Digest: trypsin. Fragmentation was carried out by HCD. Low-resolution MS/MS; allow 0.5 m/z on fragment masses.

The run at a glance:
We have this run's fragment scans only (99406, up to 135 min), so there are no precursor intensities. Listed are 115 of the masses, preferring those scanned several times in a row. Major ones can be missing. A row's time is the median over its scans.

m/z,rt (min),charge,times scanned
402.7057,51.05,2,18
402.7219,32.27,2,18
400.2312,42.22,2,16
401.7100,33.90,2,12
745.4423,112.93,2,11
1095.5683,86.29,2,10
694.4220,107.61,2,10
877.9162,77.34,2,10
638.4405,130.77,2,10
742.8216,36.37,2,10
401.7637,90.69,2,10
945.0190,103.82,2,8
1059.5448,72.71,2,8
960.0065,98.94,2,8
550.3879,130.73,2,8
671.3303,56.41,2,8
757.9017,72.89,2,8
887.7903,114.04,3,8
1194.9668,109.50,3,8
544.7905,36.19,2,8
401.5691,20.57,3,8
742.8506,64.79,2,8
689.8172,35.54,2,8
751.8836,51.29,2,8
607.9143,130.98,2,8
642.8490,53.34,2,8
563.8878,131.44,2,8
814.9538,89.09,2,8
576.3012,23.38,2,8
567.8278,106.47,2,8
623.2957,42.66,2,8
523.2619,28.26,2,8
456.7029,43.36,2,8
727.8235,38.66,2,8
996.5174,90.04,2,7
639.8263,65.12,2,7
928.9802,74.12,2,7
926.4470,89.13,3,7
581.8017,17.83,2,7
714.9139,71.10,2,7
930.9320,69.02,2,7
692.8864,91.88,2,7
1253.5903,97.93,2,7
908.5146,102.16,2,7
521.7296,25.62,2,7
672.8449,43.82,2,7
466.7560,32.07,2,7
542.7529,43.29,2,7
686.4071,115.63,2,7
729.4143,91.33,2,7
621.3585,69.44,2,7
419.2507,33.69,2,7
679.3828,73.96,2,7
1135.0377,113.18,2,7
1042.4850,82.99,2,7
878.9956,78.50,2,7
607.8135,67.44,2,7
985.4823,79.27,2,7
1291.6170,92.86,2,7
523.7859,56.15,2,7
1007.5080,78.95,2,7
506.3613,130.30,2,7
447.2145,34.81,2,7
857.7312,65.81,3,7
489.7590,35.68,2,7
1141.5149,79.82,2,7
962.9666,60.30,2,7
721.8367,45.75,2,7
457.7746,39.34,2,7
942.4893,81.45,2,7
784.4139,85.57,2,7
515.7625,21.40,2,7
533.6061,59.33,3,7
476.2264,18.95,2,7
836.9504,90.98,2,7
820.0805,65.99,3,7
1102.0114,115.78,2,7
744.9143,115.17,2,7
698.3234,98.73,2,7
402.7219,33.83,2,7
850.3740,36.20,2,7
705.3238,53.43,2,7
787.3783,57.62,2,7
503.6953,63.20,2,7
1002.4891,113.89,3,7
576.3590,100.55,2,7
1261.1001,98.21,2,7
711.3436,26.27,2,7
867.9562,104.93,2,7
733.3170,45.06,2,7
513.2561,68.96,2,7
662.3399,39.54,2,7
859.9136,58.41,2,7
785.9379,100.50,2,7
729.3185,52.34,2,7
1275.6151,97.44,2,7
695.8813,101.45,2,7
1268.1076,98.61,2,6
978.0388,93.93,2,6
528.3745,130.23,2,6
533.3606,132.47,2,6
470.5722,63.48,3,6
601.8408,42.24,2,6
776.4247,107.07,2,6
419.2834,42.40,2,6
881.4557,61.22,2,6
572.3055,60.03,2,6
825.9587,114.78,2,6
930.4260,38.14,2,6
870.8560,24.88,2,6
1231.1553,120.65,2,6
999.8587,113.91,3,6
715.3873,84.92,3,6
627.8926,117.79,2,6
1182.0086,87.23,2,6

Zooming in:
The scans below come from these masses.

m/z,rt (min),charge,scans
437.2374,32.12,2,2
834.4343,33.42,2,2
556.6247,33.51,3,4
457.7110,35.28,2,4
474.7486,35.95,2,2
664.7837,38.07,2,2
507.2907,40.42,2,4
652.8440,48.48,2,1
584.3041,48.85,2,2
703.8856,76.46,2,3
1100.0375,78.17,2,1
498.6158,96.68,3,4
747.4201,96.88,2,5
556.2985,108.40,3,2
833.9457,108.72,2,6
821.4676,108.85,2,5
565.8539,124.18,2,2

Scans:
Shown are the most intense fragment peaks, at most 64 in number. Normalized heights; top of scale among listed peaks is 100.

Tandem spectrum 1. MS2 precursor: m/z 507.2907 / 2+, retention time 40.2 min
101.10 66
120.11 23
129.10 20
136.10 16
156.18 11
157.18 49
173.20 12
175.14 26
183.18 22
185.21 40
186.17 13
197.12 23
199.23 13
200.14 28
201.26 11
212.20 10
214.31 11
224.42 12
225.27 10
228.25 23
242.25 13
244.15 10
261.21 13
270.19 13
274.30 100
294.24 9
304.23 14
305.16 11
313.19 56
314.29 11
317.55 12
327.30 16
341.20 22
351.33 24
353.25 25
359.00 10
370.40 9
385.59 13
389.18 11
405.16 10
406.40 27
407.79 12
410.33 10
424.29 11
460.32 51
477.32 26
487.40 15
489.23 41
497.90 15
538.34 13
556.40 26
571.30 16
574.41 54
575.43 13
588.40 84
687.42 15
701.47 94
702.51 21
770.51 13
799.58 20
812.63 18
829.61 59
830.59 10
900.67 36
Sequence: LAQLQADVR
Conf.: 99%
Fragment matches: 175.14 [y_1], 274.30 [y_2], 389.18 [y_3], 460.32 [y_4], 588.40 [y_5], 701.47 [y_6], 351.33 [y_6 2+], 829.61 [y_7], 900.67 [y_8], 185.21 [b_2], 313.19 [b_3], 157.18 [a_2], 702.51 [y_6 isotope], 830.59 [y_7 isotope]

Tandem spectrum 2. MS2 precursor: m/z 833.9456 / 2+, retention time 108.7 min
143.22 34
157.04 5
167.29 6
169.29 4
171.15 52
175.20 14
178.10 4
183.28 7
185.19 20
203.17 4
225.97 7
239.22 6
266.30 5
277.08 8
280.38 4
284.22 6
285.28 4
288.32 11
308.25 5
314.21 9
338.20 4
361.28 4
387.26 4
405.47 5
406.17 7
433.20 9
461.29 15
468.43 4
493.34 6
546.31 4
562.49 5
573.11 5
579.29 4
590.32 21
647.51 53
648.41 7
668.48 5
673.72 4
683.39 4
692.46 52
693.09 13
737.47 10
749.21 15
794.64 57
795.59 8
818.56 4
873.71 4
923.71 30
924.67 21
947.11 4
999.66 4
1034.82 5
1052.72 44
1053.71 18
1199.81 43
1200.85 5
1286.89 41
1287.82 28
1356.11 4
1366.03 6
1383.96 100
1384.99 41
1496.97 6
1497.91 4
Sequence: AVLPSFEEFPYVIR
Conf.: 99%
Fragment matches: 175.20 [y_1], 288.32 [y_2], 647.51 [y_5], 794.64 [y_6], 923.71 [y_7], 1052.72 [y_8], 1199.81 [y_9], 1286.89 [y_10], 1383.96 [y_11], 692.46 [y_11 2+], 1496.97 [y_12], 749.21 [y_12 2+], 171.15 [b_2], 284.22 [b_3], 468.43 [b_5], 873.71 [b_8], 1034.82 [y_8-H2O], 266.30 [b_3-H2O], 143.22 [a_2], 648.41 [y_5 isotope], 795.59 [y_6 isotope], 924.67 [y_7 isotope], 1053.71 [y_8 isotope], 1200.85 [y_9 isotope], 1287.82 [y_10 isotope], 1384.99 [y_11 isotope], 1497.91 [y_12 isotope]

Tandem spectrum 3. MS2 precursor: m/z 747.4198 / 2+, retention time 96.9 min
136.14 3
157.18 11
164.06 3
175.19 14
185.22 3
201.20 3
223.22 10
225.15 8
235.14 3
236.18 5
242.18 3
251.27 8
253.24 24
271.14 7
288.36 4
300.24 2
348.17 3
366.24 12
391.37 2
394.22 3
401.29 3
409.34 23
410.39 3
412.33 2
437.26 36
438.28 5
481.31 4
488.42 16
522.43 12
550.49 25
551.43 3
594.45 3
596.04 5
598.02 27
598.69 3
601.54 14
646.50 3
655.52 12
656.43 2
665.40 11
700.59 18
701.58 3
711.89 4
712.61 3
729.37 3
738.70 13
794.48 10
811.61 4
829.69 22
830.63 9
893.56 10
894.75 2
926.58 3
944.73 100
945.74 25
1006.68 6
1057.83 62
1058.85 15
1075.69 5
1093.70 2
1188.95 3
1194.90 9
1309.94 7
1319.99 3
Sequence: ALDHIDEVISLIR
Conf.: 99%
Fragment matches: 175.19 [y_1], 288.36 [y_2], 401.29 [y_3], 488.42 [y_4], 601.54 [y_5], 700.59 [y_6], 829.69 [y_7], 944.73 [y_8], 1057.83 [y_9], 1194.90 [y_10], 598.02 [y_10 2+], 1309.94 [y_11], 655.52 [y_11 2+], 185.22 [b_2], 300.24 [b_3], 437.26 [b_4], 550.49 [b_5], 665.40 [b_6], 794.48 [b_7], 893.56 [b_8], 1006.68 [b_9], 1093.70 [b_10], 811.61 [y_7-H2O], 926.58 [y_8-H2O], 646.50 [y_11-H2O 2+], 1075.69 [b_10-H2O], 409.34 [a_4], 522.43 [a_5], 157.18 [y_1-H2O or a_2], 738.70 [parent-H2O 2+], 438.28 [b_4 isotope], 551.43 [b_5 isotope], 701.58 [y_6 isotope], 830.63 [y_7 isotope], 894.75 [b_8 isotope], 945.74 [y_8 isotope], 1058.85 [y_9 isotope]

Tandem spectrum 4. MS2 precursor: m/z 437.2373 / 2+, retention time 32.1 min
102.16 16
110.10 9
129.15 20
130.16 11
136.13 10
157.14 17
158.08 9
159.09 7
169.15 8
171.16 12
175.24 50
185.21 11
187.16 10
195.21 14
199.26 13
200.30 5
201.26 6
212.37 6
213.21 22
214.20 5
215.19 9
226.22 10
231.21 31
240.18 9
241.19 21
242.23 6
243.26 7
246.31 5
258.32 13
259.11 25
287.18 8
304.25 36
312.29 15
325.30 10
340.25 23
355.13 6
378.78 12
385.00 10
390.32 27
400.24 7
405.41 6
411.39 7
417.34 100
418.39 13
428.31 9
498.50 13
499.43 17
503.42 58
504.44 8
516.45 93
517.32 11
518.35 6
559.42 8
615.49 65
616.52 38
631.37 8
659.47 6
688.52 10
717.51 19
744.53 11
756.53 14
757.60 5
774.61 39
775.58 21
Sequence: EEVVIER
Conf.: 99%
Fragment matches: 175.24 [y_1], 304.25 [y_2], 417.34 [y_3], 516.45 [y_4], 615.49 [y_5], 744.53 [y_6], 259.11 [b_2], 157.14 [y_1-H2O], 287.18 [y_2-NH3], 400.24 [y_3-NH3], 241.19 [b_2-H2O], 340.25 [b_3-H2O], 102.16 [a_1], 231.21 [a_2], 428.31 [parent-H2O 2+], 418.39 [y_3 isotope], 517.32 [y_4 isotope]

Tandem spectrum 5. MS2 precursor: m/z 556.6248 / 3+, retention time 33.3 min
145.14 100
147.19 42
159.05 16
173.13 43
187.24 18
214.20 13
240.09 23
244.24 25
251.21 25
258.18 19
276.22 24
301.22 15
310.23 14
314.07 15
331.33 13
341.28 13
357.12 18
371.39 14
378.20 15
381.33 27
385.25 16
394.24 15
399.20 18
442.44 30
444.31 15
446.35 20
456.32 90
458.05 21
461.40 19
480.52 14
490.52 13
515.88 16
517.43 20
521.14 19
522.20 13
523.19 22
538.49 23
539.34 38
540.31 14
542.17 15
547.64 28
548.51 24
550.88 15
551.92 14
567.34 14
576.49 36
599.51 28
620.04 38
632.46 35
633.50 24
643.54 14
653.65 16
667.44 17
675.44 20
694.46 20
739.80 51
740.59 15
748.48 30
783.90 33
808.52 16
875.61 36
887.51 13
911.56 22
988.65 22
Sequence: TAQEHLIDKDIQEK
Conf.: 99%
Fragment matches: 147.19 [y_1], 276.22 [y_2], 517.43 [y_4], 632.46 [y_5], 875.61 [y_7], 988.65 [y_8], 620.04 [y_10 2+], 748.48 [y_12 2+], 783.90 [y_13 2+], 173.13 [b_2], 301.22 [b_3], 567.34 [b_5], 576.49 [b_10 2+], 258.18 [y_2-H2O], 145.14 [a_2], 539.34 [a_5]

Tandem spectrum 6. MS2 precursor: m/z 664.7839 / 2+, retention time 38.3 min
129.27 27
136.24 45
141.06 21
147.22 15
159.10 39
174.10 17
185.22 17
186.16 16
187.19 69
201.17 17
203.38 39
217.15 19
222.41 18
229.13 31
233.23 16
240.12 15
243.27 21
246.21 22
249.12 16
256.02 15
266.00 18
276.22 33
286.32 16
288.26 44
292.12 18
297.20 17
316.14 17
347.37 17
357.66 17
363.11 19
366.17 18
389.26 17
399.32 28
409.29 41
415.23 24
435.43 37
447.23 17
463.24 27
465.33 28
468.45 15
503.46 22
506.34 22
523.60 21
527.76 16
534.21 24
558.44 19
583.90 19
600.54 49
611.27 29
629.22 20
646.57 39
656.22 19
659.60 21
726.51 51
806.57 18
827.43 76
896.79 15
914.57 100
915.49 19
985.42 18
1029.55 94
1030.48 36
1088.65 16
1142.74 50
Sequence: GELDSTDSDYAR
Conf.: 99%
Fragment matches: 246.21 [y_2], 409.29 [y_3], 611.27 [y_5], 726.51 [y_6], 827.43 [y_7], 914.57 [y_8], 1029.55 [y_9], 1142.74 [y_10], 187.19 [b_2], 415.23 [b_4], 159.10 [a_2], 506.34 [y_4-H2O or y_9-H2O 2+], 656.22 [parent-H2O 2+], 136.24 [imm(Y)], 915.49 [y_8 isotope], 1030.48 [y_9 isotope]

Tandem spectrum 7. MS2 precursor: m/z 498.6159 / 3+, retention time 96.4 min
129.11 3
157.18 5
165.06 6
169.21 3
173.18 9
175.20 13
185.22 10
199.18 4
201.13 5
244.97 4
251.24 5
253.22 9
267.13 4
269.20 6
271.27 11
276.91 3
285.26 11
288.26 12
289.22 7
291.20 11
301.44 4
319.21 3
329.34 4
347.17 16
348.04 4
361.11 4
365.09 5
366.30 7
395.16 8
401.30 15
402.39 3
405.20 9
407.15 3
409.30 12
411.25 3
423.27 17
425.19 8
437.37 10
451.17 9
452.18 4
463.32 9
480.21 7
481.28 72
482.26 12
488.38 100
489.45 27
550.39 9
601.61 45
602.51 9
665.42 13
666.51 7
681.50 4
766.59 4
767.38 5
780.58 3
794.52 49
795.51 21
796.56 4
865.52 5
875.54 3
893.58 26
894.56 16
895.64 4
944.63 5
Same neutral mass as scan 3, at another charge and at about the same time. Recurring here: that scan's b_7, b_8, y_1, y_2, y_3, y_4, y_5 and y_8.
Sequence: ALDHIDEVISLIR
Conf.: 99%
Fragment matches: 175.20 [y_1], 288.26 [y_2], 401.30 [y_3], 488.38 [y_4], 601.61 [y_5], 301.44 [y_5 2+], 944.63 [y_8], 185.22 [b_2], 437.37 [b_4], 550.39 [b_5], 665.42 [b_6], 794.52 [b_7], 893.58 [b_8], 271.27 [y_2-NH3], 875.54 [b_8-H2O], 409.30 [a_4], 402.39 [y_3 isotope], 489.45 [y_4 isotope], 602.51 [y_5 isotope], 666.51 [b_6 isotope], 795.51 [b_7 isotope], 894.56 [b_8 isotope]

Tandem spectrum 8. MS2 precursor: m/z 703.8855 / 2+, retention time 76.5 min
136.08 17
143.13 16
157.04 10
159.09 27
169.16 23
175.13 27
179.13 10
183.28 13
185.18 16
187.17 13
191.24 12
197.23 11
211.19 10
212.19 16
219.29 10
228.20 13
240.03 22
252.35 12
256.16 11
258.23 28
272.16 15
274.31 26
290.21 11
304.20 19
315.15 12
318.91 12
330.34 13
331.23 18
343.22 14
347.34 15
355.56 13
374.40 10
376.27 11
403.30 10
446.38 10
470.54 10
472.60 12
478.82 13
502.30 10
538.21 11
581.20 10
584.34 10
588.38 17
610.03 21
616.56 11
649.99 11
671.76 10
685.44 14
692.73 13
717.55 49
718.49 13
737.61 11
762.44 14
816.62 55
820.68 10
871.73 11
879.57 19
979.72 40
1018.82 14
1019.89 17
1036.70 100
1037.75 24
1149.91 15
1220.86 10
Sequence: VSALGYVTINDVR
Conf.: 99%
Fragment matches: 175.13 [y_1], 274.31 [y_2], 616.56 [y_5], 717.55 [y_6], 816.62 [y_7], 979.72 [y_8], 1036.70 [y_9], 1149.91 [y_10], 1220.86 [y_11], 187.17 [b_2], 258.23 [b_3], 1018.82 [b_10], 169.16 [b_2-H2O], 136.08 [imm(Y)], 718.49 [y_6 isotope], 1037.75 [y_9 isotope]

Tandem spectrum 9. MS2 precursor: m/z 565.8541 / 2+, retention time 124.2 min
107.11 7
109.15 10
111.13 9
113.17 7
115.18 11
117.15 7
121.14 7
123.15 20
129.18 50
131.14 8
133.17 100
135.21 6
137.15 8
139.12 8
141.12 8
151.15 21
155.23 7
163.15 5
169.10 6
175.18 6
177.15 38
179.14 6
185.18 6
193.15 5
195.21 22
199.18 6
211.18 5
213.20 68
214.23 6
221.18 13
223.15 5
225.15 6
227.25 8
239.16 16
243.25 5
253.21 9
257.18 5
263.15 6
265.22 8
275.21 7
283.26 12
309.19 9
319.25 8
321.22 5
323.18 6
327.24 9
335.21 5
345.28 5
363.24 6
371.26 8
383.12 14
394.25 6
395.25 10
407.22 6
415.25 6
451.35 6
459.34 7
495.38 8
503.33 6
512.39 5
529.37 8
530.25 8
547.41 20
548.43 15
Sequence: not identified

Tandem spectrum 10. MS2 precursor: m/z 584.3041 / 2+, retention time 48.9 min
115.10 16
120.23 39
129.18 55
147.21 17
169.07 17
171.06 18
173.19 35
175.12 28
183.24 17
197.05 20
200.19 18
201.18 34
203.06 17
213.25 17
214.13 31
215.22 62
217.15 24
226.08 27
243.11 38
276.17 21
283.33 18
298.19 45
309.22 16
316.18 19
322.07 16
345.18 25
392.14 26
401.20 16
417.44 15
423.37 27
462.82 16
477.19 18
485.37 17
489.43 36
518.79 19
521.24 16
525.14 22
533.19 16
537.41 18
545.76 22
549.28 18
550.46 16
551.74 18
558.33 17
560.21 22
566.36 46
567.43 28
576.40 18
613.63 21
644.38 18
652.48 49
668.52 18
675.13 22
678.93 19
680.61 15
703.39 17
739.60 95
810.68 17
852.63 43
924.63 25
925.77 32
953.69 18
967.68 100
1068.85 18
Sequence: VTDLSYSVAGR
Conf.: 99%
Fragment matches: 175.12 [y_1], 489.43 [y_5], 652.48 [y_6], 739.60 [y_7], 852.63 [y_8], 967.68 [y_9], 1068.85 [y_10], 201.18 [b_2], 316.18 [b_3], 214.13 [y_2-H2O], 183.24 [b_2-H2O], 298.19 [b_3-H2O], 173.19 [a_2]

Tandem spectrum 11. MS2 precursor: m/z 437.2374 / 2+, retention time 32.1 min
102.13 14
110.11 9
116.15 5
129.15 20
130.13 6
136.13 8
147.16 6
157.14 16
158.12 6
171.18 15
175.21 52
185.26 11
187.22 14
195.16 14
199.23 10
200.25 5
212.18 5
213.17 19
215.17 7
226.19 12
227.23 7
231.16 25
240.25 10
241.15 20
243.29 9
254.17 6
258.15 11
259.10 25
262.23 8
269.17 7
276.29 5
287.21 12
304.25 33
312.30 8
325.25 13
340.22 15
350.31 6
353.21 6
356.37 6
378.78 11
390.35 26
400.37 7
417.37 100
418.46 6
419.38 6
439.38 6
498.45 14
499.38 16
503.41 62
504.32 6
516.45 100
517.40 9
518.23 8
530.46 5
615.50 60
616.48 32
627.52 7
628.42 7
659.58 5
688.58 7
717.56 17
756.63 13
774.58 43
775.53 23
The same precursor as scan 4 and at about the same time. Recurring here: scan 4's b_2, y_1, y_2, y_3, y_4 and y_5.
Sequence: EEVVIER
Conf.: 99%
Fragment matches: 175.21 [y_1], 304.25 [y_2], 417.37 [y_3], 516.45 [y_4], 615.50 [y_5], 259.10 [b_2], 157.14 [y_1-H2O], 287.21 [y_2-NH3], 400.37 [y_3-NH3], 499.38 [y_4-NH3], 241.15 [b_2-H2O], 340.22 [b_3-H2O], 439.38 [b_4-H2O], 102.13 [a_1], 231.16 [a_2], 418.46 [y_3 isotope], 517.40 [y_4 isotope], 616.48 [y_5 isotope]

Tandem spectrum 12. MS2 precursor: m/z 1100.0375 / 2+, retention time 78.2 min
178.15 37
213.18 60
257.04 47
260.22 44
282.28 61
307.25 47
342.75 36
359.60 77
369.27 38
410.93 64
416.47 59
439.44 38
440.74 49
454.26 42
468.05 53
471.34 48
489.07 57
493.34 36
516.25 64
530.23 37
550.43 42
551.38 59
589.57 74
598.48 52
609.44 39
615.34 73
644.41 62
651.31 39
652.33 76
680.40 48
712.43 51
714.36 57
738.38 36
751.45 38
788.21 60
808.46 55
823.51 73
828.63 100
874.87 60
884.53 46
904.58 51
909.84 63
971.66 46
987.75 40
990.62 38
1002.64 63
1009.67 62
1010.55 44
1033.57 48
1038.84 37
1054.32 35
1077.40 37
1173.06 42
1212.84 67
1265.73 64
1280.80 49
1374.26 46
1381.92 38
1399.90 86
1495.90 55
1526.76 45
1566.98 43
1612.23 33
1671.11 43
Sequence: LGSVTASGQADQLYFQATDAR
Conf.: 90%
Fragment matches: 808.46 [y_7], 1212.84 [y_10], 1526.76 [y_13], 971.66 [y_8 or y_18 2+]

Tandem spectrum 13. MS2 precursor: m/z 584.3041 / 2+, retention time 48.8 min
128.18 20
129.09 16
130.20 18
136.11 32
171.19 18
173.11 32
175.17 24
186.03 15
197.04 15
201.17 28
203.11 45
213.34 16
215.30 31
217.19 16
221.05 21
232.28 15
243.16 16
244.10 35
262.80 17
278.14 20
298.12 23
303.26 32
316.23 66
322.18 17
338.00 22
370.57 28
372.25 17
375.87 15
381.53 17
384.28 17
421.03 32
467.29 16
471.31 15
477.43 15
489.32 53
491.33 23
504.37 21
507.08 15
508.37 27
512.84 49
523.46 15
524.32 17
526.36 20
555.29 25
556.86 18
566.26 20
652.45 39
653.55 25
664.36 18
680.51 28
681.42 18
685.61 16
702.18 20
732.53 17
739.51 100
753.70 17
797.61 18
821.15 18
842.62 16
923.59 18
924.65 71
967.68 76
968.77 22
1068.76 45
The same precursor as scan 10 and at about the same time. The peaks in common include that scan's b_2, b_3, y_1, y_5, y_6, y_7, y_9 and y_10.
Sequence: VTDLSYSVAGR
Conf.: 99%
Fragment matches: 175.17 [y_1], 232.28 [y_2], 303.26 [y_3], 489.32 [y_5], 652.45 [y_6], 739.51 [y_7], 967.68 [y_9], 1068.76 [y_10], 201.17 [b_2], 316.23 [b_3], 384.28 [y_4-H2O], 471.31 [y_5-H2O], 298.12 [b_3-H2O], 173.11 [a_2], 136.11 [imm(Y)], 968.77 [y_9 isotope]

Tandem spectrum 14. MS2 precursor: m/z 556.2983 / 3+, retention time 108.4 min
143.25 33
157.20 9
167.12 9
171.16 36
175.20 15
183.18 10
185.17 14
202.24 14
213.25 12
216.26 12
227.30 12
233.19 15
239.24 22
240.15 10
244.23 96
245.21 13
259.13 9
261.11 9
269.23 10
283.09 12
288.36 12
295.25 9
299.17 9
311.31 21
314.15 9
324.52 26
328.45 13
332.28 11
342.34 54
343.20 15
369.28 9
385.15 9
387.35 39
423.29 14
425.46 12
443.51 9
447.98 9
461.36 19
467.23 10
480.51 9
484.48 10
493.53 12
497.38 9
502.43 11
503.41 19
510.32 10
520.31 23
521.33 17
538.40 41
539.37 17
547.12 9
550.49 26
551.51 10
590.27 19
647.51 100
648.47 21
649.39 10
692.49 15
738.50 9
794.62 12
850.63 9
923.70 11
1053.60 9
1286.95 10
Same neutral mass as scan 2, at another charge and at about the same time. The peaks in common include scan 2's b_2, y_1, y_2, y_5, y_6, y_7 and y_11 2+.
Sequence: AVLPSFEEFPYVIR
Conf.: 99%
Fragment matches: 175.20 [y_1], 288.36 [y_2], 387.35 [y_3], 647.51 [y_5], 794.62 [y_6], 923.70 [y_7], 692.49 [y_11 2+], 171.16 [b_2], 157.20 [y_1-H2O], 369.28 [y_3-H2O], 143.25 [a_2], 648.47 [y_5 isotope]

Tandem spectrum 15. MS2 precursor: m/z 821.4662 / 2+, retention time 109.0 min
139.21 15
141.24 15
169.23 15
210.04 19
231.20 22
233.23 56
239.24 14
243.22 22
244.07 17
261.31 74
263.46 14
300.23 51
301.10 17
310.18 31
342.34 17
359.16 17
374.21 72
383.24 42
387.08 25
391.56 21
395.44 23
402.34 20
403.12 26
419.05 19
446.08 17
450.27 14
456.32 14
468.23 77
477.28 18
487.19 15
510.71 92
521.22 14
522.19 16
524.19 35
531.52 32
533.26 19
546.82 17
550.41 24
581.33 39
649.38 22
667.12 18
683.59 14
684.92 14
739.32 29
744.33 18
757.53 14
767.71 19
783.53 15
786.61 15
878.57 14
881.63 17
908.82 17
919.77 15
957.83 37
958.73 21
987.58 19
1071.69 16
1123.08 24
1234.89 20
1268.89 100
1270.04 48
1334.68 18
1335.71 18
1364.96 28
Sequence: M(ox)IIPALDLIDGTVVR
Conf.: 40%
Other candidates: something unlisted, probability 60%
Fragment matches: 531.52 [y_5], 987.58 [y_9], 1268.89 [y_12], 261.31 [b_2], 374.21 [b_3], 1364.96 [y_13-NH3], 243.22 [b_2-H2O], 233.23 [a_2], 1270.04 [y_12 isotope]

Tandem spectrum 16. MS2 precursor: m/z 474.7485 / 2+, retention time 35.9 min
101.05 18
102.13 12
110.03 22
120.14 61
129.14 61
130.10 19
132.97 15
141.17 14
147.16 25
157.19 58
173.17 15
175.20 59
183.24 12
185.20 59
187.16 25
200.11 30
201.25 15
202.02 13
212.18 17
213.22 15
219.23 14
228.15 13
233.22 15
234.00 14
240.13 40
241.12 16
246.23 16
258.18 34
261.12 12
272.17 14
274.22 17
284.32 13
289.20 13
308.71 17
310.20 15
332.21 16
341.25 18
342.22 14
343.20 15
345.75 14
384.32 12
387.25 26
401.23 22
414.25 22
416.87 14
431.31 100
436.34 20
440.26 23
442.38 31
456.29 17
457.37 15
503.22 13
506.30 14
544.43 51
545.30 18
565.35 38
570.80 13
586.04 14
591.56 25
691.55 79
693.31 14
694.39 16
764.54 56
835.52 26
Sequence: LAAQEFGGR
Conf.: 99%
Fragment matches: 175.20 [y_1], 289.20 [y_3], 436.34 [y_4], 565.35 [y_5], 693.31 [y_6], 764.54 [y_7], 835.52 [y_8], 185.20 [b_2], 384.32 [b_4], 272.17 [y_3-NH3], 157.19 [a_2 or y_1-H2O], 120.14 [imm(F)]

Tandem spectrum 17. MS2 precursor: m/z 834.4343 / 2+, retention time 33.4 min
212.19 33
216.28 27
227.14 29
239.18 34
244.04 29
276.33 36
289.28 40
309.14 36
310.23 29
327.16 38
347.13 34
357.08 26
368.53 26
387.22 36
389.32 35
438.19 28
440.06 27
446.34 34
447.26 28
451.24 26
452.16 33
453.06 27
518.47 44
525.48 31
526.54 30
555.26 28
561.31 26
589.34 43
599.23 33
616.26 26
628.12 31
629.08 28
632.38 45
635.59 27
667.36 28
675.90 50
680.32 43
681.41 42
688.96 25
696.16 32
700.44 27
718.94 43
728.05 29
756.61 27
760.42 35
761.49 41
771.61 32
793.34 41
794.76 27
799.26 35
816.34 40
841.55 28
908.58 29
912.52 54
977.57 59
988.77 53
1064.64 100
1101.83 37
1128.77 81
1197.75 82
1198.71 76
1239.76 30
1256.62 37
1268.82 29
Same neutral mass as scan 5, in a different charge state and at about the same time. The peaks in common include scan 5's y_2, y_5 and y_8.
Sequence: TAQEHLIDKDIQEK
Conf.: 99%
Fragment matches: 276.33 [y_2], 632.38 [y_5], 760.42 [y_6], 438.19 [y_7 2+], 988.77 [y_8], 1101.83 [y_9], 680.32 [b_6], 793.34 [b_7], 908.58 [b_8]

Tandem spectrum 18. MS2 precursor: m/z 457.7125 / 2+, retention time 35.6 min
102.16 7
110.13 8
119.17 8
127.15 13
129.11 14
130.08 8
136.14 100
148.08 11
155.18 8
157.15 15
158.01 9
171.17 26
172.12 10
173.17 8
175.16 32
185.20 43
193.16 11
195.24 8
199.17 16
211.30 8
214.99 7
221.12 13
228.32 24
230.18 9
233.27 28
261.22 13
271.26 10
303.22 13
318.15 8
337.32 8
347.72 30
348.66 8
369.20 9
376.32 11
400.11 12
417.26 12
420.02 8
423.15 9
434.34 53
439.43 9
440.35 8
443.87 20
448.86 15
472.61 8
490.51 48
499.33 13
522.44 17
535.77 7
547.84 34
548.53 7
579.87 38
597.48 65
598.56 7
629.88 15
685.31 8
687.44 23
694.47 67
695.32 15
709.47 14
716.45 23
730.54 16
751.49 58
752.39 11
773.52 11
Sequence: YGPYMQR
Conf.: 95%
Fragment matches: 175.16 [y_1], 303.22 [y_2], 434.34 [y_3], 597.48 [y_4], 694.47 [y_5], 347.72 [y_5 2+], 751.49 [y_6], 376.32 [y_6 2+], 221.12 [b_2], 318.15 [b_3], 157.15 [y_1-H2O], 417.26 [y_3-NH3], 193.16 [a_2], 448.86 [parent-H2O 2+], 598.56 [y_4 isotope], 695.32 [y_5 isotope], 752.39 [y_6 isotope]

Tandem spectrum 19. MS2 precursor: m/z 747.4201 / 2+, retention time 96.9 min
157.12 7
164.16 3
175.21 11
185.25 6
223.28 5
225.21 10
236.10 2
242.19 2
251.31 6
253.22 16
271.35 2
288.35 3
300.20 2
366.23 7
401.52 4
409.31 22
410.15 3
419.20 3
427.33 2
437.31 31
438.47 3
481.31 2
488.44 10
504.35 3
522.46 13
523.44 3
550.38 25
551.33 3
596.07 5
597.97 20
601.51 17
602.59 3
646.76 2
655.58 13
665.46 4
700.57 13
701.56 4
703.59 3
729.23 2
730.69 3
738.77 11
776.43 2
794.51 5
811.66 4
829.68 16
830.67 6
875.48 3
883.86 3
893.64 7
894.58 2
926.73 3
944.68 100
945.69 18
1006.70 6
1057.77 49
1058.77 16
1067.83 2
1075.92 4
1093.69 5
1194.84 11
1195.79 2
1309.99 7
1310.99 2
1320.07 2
The same neutral mass as scan 7, in a different charge state and at about the same time. Recurring here: scan 7's b_7, b_8, y_1, y_2, y_3, y_4, y_5 and y_8.
Sequence: ALDHIDEVISLIR
Conf.: 99%
Fragment matches: 175.21 [y_1], 288.35 [y_2], 401.52 [y_3], 488.44 [y_4], 601.51 [y_5], 700.57 [y_6], 829.68 [y_7], 944.68 [y_8], 1057.77 [y_9], 1194.84 [y_10], 597.97 [y_10 2+], 1309.99 [y_11], 655.58 [y_11 2+], 185.25 [b_2], 300.20 [b_3], 437.31 [b_4], 550.38 [b_5], 665.46 [b_6], 794.51 [b_7], 893.64 [b_8], 1006.70 [b_9], 1093.69 [b_10], 271.35 [y_2-NH3], 811.66 [y_7-H2O], 926.73 [y_8-H2O], 776.43 [b_7-H2O], 875.48 [b_8-H2O], 409.31 [a_4], 522.46 [a_5], 738.77 [parent-H2O 2+], 438.47 [b_4 isotope], 551.33 [b_5 isotope], 602.59 [y_5 isotope], 701.56 [y_6 isotope], 830.67 [y_7 isotope], 894.58 [b_8 isotope], 945.69 [y_8 isotope], 1058.77 [y_9 isotope], 1195.79 [y_10 isotope], 1310.99 [y_11 isotope]

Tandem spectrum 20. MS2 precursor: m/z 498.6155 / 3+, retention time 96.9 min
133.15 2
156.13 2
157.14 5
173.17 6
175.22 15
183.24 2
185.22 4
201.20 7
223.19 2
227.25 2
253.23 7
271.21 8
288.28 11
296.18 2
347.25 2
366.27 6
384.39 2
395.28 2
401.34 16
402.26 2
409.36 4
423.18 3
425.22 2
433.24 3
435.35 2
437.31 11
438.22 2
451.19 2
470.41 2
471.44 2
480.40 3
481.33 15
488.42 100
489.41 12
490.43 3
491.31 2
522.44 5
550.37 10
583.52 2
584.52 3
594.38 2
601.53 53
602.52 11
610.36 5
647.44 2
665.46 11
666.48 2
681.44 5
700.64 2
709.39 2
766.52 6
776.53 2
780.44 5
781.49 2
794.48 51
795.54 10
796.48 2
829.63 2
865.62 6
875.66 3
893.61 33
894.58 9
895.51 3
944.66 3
The same neutral mass as scan 3, at another charge and at about the same time. The peaks in common include that scan's y_1, y_2, y_3, y_4, y_5, y_6, y_7 and y_8.
Sequence: ALDHIDEVISLIR
Conf.: 99%
Fragment matches: 175.22 [y_1], 288.28 [y_2], 401.34 [y_3], 201.20 [y_3 2+], 488.42 [y_4], 601.53 [y_5], 700.64 [y_6], 829.63 [y_7], 944.66 [y_8], 185.22 [b_2], 437.31 [b_4], 550.37 [b_5], 665.46 [b_6], 794.48 [b_7], 893.61 [b_8], 584.52 [y_5-NH3], 409.36 [a_4], 522.44 [a_5], 402.26 [y_3 isotope], 438.22 [b_4 isotope], 489.41 [y_4 isotope], 602.52 [y_5 isotope], 666.48 [b_6 isotope], 795.54 [b_7 isotope], 894.58 [b_8 isotope]

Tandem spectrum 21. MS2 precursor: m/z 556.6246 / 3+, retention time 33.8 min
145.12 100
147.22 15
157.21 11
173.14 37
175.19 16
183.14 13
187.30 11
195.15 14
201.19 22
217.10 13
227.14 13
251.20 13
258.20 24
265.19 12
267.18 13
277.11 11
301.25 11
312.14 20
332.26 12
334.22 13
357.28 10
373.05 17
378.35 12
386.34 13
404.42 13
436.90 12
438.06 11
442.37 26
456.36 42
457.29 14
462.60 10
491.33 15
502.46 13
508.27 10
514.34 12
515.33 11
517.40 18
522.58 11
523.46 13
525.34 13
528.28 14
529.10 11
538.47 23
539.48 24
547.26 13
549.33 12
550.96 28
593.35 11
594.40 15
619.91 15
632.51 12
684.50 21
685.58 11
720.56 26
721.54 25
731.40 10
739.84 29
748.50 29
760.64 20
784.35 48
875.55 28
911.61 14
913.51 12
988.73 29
Same precursor as scan 5. The peaks in common include scan 5's b_3, y_1, y_4, y_5, y_7, y_10 2+, y_12 2+ and y_13 2+.
Sequence: TAQEHLIDKDIQEK
Conf.: 99%
Fragment matches: 147.22 [y_1], 404.42 [y_3], 517.40 [y_4], 632.51 [y_5], 760.64 [y_6], 875.55 [y_7], 619.91 [y_10 2+], 684.50 [y_11 2+], 456.36 [y_11 3+], 748.50 [y_12 2+], 784.35 [y_13 2+], 173.14 [b_2], 301.25 [b_3], 258.20 [y_2-H2O], 386.34 [y_3-H2O], 549.33 [b_5-H2O], 145.12 [a_2]

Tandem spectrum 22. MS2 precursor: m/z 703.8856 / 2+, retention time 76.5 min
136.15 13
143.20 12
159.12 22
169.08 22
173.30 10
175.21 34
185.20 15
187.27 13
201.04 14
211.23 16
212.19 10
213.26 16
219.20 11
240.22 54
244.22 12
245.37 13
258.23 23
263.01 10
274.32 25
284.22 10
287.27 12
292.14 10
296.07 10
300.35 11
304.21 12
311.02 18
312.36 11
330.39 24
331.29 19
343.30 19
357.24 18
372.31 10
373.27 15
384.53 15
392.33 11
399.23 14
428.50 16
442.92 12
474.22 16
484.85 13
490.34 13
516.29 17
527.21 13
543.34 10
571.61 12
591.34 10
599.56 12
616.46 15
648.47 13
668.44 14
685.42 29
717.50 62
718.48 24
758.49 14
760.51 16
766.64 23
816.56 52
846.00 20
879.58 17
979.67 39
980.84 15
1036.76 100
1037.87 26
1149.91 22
The same precursor as scan 8 and at about the same time. The peaks in common include scan 8's b_3, y_1, y_2, y_5, y_6, y_7, y_8 and y_9.
Sequence: VSALGYVTINDVR
Conf.: 99%
Fragment matches: 175.21 [y_1], 274.32 [y_2], 616.46 [y_5], 717.50 [y_6], 816.56 [y_7], 979.67 [y_8], 490.34 [y_8 2+], 1036.76 [y_9], 187.27 [b_2], 258.23 [b_3], 428.50 [b_5], 591.34 [b_6], 372.31 [y_3-NH3], 240.22 [b_3-H2O], 343.30 [a_4], 136.15 [imm(Y)], 718.48 [y_6 isotope], 980.84 [y_8 isotope], 1037.87 [y_9 isotope]

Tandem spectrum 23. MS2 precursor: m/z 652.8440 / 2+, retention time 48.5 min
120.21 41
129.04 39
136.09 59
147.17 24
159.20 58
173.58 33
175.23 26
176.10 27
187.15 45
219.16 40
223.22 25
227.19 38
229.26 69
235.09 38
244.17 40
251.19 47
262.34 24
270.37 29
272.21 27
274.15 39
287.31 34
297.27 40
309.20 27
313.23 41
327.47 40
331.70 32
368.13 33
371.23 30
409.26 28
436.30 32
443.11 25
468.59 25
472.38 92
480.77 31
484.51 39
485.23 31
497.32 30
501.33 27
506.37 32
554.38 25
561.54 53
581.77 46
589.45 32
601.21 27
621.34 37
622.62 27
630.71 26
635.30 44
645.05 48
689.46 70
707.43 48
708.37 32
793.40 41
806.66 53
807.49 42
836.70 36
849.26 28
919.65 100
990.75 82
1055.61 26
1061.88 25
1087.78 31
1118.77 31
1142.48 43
Sequence: SVGAAIVTSADASR
Conf.: 99%
Fragment matches: 175.23 [y_1], 262.34 [y_2], 707.43 [y_7], 806.66 [y_8], 919.65 [y_9], 990.75 [y_10], 1061.88 [y_11], 1118.77 [y_12], 187.15 [b_2], 244.17 [b_3], 501.33 [y_5-H2O], 297.27 [b_4-H2O], 159.20 [a_2]

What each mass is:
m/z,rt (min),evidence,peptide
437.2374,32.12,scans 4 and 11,EEVVIER
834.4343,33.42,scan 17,TAQEHLIDKDIQEK
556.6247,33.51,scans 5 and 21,TAQEHLIDKDIQEK
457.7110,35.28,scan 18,YGPYMQR
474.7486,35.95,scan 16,LAAQEFGGR
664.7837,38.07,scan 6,GELDSTDSDYAR
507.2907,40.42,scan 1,LAQLQADVR
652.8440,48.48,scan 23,SVGAAIVTSADASR
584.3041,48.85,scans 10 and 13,VTDLSYSVAGR
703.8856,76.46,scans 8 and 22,VSALGYVTINDVR
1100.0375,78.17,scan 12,LGSVTASGQADQLYFQATDAR
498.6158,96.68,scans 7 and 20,ALDHIDEVISLIR
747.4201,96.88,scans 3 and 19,ALDHIDEVISLIR
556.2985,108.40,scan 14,AVLPSFEEFPYVIR
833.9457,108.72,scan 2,AVLPSFEEFPYVIR
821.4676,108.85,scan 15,M(ox)IIPALDLIDGTVVR (only a guess)
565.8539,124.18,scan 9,unlabelled